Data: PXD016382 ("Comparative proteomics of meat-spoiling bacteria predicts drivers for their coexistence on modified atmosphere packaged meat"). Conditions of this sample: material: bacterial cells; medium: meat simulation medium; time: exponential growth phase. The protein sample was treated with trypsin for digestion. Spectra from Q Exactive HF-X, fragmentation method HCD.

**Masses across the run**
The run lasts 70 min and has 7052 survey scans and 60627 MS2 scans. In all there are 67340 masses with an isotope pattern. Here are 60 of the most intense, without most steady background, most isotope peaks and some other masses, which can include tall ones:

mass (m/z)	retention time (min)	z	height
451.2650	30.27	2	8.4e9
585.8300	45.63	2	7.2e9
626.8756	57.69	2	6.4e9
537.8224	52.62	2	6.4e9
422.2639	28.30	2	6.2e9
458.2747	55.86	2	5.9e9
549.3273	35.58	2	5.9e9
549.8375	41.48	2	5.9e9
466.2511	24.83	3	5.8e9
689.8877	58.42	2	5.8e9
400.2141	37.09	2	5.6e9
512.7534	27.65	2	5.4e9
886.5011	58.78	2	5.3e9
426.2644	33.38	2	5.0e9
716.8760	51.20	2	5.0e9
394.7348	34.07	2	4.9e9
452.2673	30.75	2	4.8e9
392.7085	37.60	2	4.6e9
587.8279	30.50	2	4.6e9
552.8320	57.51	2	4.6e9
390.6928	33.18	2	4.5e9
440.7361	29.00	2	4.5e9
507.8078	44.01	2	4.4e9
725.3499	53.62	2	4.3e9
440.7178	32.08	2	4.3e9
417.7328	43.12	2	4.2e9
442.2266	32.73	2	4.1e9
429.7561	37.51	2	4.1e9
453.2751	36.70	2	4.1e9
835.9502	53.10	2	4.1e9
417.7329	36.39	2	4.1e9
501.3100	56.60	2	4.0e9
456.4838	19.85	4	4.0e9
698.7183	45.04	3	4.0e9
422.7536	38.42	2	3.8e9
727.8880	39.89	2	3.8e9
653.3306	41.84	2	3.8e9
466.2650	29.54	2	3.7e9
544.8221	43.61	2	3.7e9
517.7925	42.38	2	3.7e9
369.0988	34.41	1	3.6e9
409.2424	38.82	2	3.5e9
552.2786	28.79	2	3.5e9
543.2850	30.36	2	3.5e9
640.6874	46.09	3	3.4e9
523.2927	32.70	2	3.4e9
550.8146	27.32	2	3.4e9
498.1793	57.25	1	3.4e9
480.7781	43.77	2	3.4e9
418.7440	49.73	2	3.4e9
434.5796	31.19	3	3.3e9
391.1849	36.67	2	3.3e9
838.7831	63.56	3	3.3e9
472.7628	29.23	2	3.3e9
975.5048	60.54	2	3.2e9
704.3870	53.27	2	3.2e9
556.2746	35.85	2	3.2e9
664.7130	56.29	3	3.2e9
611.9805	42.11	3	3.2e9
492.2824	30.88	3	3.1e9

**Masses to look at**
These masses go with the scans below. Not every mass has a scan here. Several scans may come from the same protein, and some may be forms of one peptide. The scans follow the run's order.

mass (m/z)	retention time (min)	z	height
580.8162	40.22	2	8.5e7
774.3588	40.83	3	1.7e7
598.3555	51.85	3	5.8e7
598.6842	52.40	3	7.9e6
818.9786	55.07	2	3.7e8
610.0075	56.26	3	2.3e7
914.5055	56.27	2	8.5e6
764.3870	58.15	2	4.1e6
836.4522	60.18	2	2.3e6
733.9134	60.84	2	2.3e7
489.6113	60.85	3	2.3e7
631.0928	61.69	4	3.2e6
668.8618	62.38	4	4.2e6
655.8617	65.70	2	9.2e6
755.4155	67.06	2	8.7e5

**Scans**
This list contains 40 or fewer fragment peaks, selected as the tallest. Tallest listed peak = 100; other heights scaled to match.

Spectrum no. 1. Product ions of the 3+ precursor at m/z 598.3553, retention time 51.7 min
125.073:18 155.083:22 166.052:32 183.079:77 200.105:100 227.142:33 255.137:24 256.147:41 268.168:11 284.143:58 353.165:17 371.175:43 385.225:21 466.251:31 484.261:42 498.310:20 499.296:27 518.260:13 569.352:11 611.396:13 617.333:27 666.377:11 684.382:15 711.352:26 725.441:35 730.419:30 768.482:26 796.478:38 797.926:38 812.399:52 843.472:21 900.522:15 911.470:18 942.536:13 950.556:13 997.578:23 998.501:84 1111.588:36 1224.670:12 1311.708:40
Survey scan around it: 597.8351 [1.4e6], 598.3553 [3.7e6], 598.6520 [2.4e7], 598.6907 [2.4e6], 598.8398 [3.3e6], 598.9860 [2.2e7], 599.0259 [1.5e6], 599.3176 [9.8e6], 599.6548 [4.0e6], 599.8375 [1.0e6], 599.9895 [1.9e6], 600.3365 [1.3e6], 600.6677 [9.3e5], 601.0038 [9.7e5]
Peak annotations: 518.260 (y4+), 617.333 (y5+), 730.419 (y6+), 900.522 (y8+), 997.578 (y9+), 499.296 (y9++), 498.310 (b4+), 611.396 (b5+), 725.441 (b6+), 796.478 (b7+), 950.556 (b9+), 768.482 (a7+), 268.168 (int(PGI))
Top candidate: RLLDLNAPGIIVQNEK - 99%
Looks chimeric with: AQPWSLISVTNPDTHK (3+, m/z 598.65): 200.105 (b2+), 385.225 (y3+), 711.352 (y6+), 812.399 (y7+), 911.470 (y8+), 998.501 (y9+), 1111.588 (y10+), 1224.670 (y11+), 1311.708 (y12+)

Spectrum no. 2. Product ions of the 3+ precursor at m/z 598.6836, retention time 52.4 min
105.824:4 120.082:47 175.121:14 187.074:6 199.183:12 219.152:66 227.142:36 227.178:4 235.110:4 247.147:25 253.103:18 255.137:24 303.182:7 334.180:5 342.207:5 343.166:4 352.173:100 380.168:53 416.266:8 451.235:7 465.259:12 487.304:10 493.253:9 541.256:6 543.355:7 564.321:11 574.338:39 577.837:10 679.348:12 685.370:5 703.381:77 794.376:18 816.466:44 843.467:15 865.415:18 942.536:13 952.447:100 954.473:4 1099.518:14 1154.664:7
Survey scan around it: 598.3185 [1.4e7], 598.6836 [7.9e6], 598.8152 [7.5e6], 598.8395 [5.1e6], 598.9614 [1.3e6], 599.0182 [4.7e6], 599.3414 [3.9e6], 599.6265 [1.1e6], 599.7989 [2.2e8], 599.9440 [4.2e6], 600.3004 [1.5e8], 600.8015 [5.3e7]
Peak annotations: no ion series assigned
Top candidate: unassigned

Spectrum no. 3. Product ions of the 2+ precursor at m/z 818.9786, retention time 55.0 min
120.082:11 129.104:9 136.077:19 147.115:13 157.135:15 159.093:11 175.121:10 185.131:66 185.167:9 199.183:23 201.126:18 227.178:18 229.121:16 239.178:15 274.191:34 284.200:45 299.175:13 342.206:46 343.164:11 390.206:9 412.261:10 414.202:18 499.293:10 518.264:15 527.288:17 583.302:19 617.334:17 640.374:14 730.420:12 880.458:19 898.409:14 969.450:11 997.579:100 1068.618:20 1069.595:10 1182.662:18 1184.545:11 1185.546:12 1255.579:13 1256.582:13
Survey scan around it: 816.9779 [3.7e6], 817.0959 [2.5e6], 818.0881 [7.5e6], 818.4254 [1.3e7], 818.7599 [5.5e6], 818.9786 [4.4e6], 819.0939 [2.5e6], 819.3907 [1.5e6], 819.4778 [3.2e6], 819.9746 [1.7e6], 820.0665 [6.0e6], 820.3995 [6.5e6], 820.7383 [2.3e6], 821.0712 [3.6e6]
Relative to scan 1, this peptide measures about 156.10 Da lighter. The peaks in common include scan 1's y4+, y5+, y6+, y9+ and y9++. Shifted by that mass: that scan's b4+ to 342.206 (b3+ here), b7+ to 640.374 (b6+ here).
Peak annotations: 147.115 (y1+), 390.206 (y3+), 518.264 (y4+), 617.334 (y5+), 730.420 (y6+), 997.579 (y9+), 499.293 (y9++), 1068.618 (y10+), 1182.662 (y11+), 227.178 (b2+), 342.206 (b3+), 640.374 (b6+), 129.104 (y1-H2O+), 199.183 (a2+), 201.126 (int(LD-CO)), 229.121 (int(LD)), 284.200 (int(GII)), 299.175 (int(LNA)), 343.164 (int(DLN)), 414.202 (int(DLNA))
Top candidate: LLDLNAPGIIVQNEK - 99%

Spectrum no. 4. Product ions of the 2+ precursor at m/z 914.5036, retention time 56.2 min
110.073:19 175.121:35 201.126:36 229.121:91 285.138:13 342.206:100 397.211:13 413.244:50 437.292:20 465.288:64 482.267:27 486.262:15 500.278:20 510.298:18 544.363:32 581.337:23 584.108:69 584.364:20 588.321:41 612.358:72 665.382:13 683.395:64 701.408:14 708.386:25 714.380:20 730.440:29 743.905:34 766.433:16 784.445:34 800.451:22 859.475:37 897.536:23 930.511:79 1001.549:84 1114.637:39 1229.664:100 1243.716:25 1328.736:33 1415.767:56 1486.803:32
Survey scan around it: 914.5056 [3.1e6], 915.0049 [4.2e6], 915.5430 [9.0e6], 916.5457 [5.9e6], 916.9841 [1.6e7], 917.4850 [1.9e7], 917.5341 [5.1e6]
Peak annotations: 175.121 (y1+), 544.363 (y4+), 859.475 (y7+), 930.511 (y8+), 1001.549 (y9+), 1114.637 (y10+), 1229.664 (y11+), 1328.736 (y12+), 1415.767 (y13+), 708.386 (y13++), 1486.803 (y14+), 743.905 (y14++), 800.451 (y15++), 229.121 (b2+), 342.206 (b3+), 413.244 (b4+), 500.278 (b5+), 714.380 (b7+), 482.267 (b5-H2O+), 581.337 (b6-H2O+), 201.126 (a2+)
Top candidate: DLLASVDLAAEADQLKR - 99%

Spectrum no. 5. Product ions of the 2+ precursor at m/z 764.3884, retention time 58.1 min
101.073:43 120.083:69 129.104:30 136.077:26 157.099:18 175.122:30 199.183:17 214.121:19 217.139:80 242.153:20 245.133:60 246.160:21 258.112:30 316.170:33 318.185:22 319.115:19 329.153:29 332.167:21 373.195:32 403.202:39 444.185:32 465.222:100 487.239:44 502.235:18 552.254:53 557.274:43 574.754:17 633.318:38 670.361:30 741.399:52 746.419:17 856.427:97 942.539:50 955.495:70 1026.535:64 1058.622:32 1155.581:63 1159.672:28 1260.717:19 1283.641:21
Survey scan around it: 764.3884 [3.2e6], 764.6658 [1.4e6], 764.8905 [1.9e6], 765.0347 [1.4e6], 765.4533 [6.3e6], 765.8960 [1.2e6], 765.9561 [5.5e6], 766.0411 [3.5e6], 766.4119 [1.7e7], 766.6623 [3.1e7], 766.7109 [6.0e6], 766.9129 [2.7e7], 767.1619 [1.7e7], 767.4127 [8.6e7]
Peak annotations: 175.122 (y1+), 444.185 (y4+), 557.274 (y5+), 670.361 (y6+), 741.399 (y7+), 856.427 (y8+), 955.495 (y9+), 1026.535 (y10+), 1155.581 (y11+), 1283.641 (y12+), 245.133 (b2+), 373.195 (b3+), 502.235 (b4+), 633.318 (y12-H2O++), 217.139 (a2+), 242.153 (int(LQ)), 258.112 (int(QE)), 101.073 (imm(Q))
Top candidate: MLQEAVDALIDN(-nh3)GR - 70%

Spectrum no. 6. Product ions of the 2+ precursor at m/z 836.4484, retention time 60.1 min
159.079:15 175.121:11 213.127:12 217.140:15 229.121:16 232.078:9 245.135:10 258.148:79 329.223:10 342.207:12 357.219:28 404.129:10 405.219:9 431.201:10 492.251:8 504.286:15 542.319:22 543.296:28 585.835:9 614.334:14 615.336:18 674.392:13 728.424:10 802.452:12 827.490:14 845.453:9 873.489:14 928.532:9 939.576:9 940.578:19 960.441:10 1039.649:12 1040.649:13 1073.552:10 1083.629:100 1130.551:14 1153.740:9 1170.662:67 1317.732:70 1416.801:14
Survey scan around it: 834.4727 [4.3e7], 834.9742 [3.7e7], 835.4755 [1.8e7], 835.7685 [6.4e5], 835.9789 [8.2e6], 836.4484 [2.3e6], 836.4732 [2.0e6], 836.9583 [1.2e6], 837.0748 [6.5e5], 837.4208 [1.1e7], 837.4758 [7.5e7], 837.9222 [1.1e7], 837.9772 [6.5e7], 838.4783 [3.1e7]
Against scan 4, this peptide measures about 156.11 Da lighter. The peaks in common include scan 4's b2+ and b3+. Shifted by that mass: that scan's y9+ to 845.453 (y8+ here), y11+ to 1073.552 (y10+ here).
Peak annotations: 845.453 (y8+), 1073.552 (y10+), 229.121 (b2+), 342.207 (b3+)
Top candidate: DLLASVDLAAEADQLK - 90%

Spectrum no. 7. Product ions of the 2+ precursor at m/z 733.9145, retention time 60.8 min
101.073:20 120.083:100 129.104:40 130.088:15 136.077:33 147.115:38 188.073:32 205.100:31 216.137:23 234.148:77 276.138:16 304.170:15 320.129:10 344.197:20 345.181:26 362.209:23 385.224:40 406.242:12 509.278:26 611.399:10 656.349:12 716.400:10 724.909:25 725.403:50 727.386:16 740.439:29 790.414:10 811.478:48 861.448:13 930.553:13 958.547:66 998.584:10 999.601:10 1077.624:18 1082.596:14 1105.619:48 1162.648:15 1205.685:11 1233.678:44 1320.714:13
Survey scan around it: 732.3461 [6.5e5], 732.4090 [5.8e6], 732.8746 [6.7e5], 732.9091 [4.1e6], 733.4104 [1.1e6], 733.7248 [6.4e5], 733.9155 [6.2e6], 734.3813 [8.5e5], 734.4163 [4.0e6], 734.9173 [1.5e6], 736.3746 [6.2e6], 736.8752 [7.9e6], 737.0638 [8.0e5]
Peak annotations: 147.115 (y1+), 234.148 (y2+), 362.209 (y3+), 509.278 (y4+), 656.349 (y5+), 727.386 (y6+), 1082.596 (y9+), 385.224 (b3+), 611.399 (b5+), 740.439 (b6+), 811.478 (b7+), 406.242 (b7++), 958.547 (b8+), 1105.619 (b9+), 1233.678 (b10+), 1320.714 (b11+), 129.104 (y1-H2O+), 130.088 (y1-NH3+), 216.137 (y2-H2O+), 344.197 (y3-H2O+), 345.181 (y3-NH3+), 930.553 (a8+), 1077.624 (a9+), 1205.685 (a10+), 724.909 (precursor-H2O++), 725.403 (precursor-NH3++), 276.138 (int(FQ)), 101.073 (imm(Q)), 120.083 (imm(F))
Top candidate: RLDIIEAFFQSK - 99%

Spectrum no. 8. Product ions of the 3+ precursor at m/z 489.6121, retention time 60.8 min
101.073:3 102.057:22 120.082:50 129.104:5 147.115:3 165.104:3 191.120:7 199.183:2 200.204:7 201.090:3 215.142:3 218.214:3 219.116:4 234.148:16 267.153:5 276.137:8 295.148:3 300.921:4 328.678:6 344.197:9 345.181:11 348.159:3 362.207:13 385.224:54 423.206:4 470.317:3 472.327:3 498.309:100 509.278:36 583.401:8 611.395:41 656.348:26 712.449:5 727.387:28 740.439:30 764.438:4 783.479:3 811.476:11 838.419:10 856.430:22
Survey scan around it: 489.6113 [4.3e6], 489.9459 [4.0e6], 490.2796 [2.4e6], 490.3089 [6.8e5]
The same neutral mass as scan 7, in a different charge state and at about the same time. Recurring here: scan 7's b6+, b7+, y1+, y2+, y3+, y4+, y5+ and y6+.
Peak annotations: 147.115 (y1+), 234.148 (y2+), 362.207 (y3+), 509.278 (y4+), 656.348 (y5+), 328.678 (y5++), 727.387 (y6+), 856.430 (y7+), 385.224 (b3+), 498.309 (b4+), 611.395 (b5+), 740.439 (b6+), 811.476 (b7+), 129.104 (y1-H2O+), 344.197 (y3-H2O+), 345.181 (y3-NH3+), 838.419 (y7-H2O+), 470.317 (a4+), 583.401 (a5+), 712.449 (a6+), 783.479 (a7+), 191.120 (int(AF-CO)), 201.090 (int(EA)), 219.116 (int(AF)), 267.153 (int(FF-CO)), 276.137 (int(FQ)), 295.148 (int(FF)), 348.159 (int(EAF)), 423.206 (int(FFQ)), 101.073 (imm(Q)), 102.057 (imm(E)), 120.082 (imm(F))
Top candidate: RLDIIEAFFQSK - 99%

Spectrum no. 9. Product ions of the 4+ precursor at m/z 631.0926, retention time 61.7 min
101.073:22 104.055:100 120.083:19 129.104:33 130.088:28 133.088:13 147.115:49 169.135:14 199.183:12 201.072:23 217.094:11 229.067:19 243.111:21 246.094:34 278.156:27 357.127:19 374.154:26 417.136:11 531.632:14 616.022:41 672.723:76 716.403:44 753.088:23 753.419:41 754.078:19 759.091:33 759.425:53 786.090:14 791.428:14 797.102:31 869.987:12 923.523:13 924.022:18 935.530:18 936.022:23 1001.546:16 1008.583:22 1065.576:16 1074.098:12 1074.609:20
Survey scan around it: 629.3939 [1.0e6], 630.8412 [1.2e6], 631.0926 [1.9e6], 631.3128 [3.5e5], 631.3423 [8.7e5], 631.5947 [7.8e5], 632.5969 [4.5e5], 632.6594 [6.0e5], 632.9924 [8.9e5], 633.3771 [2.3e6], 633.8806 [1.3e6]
Peak annotations: 147.115 (y1+), 278.156 (y2+), 531.632 (y13+++), 923.523 (y15++), 616.022 (y15+++), 1008.583 (y17++), 672.723 (y17+++), 1074.098 (y18++), 716.403 (y18+++), 759.091 (y19+++), 797.102 (y20+++), 246.094 (b2+), 374.154 (b3+), 129.104 (y1-H2O+), 130.088 (y1-NH3+), 1065.576 (y18-NH3++), 229.067 (b2-NH3+), 357.127 (b3-NH3+), 243.111 (int(NQ)), 101.073 (imm(Q)), 104.055 (imm(M)), 120.083 (imm(F)), 759.425 (y19+++ 13C), 924.022 (y15++ 13C), 1074.609 (y18++ 13C)
Top candidate: MNQMGLPRPMAIELFRPFIMK as its M+1 isotope - 90%

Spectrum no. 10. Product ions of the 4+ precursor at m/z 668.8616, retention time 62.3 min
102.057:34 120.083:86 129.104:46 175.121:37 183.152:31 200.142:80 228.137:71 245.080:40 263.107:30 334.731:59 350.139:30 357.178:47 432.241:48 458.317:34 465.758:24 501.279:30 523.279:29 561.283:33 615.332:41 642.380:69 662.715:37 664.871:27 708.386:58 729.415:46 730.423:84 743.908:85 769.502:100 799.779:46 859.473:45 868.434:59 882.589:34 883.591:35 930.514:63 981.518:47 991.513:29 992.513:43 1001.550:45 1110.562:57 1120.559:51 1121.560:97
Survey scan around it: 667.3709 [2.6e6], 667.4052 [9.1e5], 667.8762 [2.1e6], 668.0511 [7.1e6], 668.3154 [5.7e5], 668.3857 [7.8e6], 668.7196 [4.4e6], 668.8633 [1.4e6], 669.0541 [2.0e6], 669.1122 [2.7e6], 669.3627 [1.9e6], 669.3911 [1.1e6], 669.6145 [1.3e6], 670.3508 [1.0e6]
Relative to scan 4, this peptide measures about 844.42 Da heavier. The peaks in common include that scan's y1+, y7+, y8+, y9+, y13++ and y14++.
Peak annotations: 175.121 (y1+), 730.423 (y6+), 859.473 (y7+), 930.514 (y8+), 465.758 (y8++), 1001.550 (y9+), 501.279 (y9++), 615.332 (y11++), 664.871 (y12++), 708.386 (y13++), 743.908 (y14++), 799.779 (y23+++), 200.142 (y3-NH3++), 1120.559 (b23-NH3++), 357.178 (int(DQL)), 102.057 (imm(E))
Top candidate: AGM(ox)GAEAIKDLLASVDLAAEADQLKR - 90%
Looks chimeric with: RFGAPISFDELTPLLVAR (3+, m/z 668.05): 432.241 (b4+), 458.317 (y4+), 642.380 (b6+), 729.415 (b7+), 769.502 (y7+), 882.589 (y8+), 991.513 (b9+)

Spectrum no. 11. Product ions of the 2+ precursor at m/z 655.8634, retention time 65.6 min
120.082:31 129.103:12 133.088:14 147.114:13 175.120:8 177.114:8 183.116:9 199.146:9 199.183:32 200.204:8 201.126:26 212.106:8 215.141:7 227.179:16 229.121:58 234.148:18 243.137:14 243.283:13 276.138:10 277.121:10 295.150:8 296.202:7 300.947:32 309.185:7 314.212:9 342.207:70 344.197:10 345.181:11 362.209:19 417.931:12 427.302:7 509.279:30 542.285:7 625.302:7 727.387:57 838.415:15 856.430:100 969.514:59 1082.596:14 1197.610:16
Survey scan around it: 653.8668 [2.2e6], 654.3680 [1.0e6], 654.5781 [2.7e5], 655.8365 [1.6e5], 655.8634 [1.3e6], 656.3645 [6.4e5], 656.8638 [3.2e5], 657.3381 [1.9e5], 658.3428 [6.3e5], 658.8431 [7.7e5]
Compared with scan 7, the neutral mass is about 156.10 Da lighter. The peaks in common include that scan's y1+, y2+, y3+, y4+, y6+ and y9+. Shifted by that mass: that scan's b3+ to 229.121 (b2+ here).
Peak annotations: 147.114 (y1+), 234.148 (y2+), 362.209 (y3+), 509.279 (y4+), 727.387 (y6+), 856.430 (y7+), 969.514 (y8+), 1082.596 (y9+), 229.121 (b2+), 342.207 (b3+), 129.103 (y1-H2O+), 344.197 (y3-H2O+), 345.181 (y3-NH3+), 838.415 (y7-H2O+), 201.126 (a2+), 314.212 (a3+), 199.183 (int(II-CO)), 215.141 (int(IE-CO)), 227.179 (int(II)), 243.137 (int(IE)), 276.138 (int(FQ)), 295.150 (int(FF)), 120.082 (imm(F))
Top candidate: LDIIEAFFQSK - 99%

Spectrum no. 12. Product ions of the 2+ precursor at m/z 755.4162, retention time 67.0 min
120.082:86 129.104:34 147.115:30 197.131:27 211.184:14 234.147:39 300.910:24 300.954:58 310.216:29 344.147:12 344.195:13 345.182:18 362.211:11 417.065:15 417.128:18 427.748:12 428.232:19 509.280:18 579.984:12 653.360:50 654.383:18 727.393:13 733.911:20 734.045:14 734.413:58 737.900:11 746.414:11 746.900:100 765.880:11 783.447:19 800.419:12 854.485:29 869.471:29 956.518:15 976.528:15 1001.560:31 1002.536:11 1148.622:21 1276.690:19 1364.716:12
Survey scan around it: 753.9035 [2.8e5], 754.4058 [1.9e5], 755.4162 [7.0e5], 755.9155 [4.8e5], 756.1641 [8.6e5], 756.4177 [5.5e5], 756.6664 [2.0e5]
Against scan 8, the neutral mass is about 43.00 Da heavier. Recurring here: scan 8's y1+, y2+, y3+, y4+ and y6+. Moved by the same mass: scan 8's b3+ to 428.232, b6+ to 783.447, b7+ to 854.485.
Peak annotations: 147.115 (y1+), 234.147 (y2+), 362.211 (y3+), 509.280 (y4+), 727.393 (y6+), 428.232 (b3+), 783.447 (b6+), 854.485 (b7+), 427.748 (b7++), 1001.560 (b8+), 1148.622 (b9+), 1276.690 (b10+), 129.104 (y1-H2O+), 344.195 (y3-H2O+), 345.182 (y3-NH3+), 746.414 (precursor-H2O++), 746.900 (precursor-NH3++), 120.082 (imm(F))
Top candidate: (carb)-RLDIIEAFFQSK - 60%

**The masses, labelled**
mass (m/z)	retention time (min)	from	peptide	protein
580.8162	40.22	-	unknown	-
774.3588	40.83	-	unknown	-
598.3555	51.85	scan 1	RLLDLNAPGIIVQNEK	rpoC
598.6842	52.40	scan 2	unknown	-
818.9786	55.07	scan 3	LLDLNAPGIIVQNEK	rpoC
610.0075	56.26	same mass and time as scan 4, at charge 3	DLLASVDLAAEADQLKR	rpoC
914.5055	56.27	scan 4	DLLASVDLAAEADQLKR	rpoC
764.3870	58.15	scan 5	MLQEAVDALIDN(-nh3)GR (uncertain)	rpoC, if the peptide is right
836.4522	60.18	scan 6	DLLASVDLAAEADQLK	rpoC
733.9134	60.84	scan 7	RLDIIEAFFQSK	rpoC
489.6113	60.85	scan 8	RLDIIEAFFQSK	rpoC
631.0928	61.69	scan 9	MNQMGLPRPMAIELFRPFIMK as its M+1 isotope	rpoC
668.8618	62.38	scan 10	AGM(ox)GAEAIKDLLASVDLAAEADQLKR	rpoC
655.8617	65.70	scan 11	LDIIEAFFQSK	rpoC
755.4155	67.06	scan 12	(carb)-RLDIIEAFFQSK (uncertain)	rpoC, if the peptide is right

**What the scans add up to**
- Scans 1, 3, 4, 6, 7, 8, 9, 10 and 11: 8 peptides of DNA-directed RNA polymerase subunit beta' (rpoC, A0AB35G0Q7). These scans cover residues 169-194, 210-221, 271-286 and 353-373 of its 1220 residues. Scans 5 and 12 may belong here too.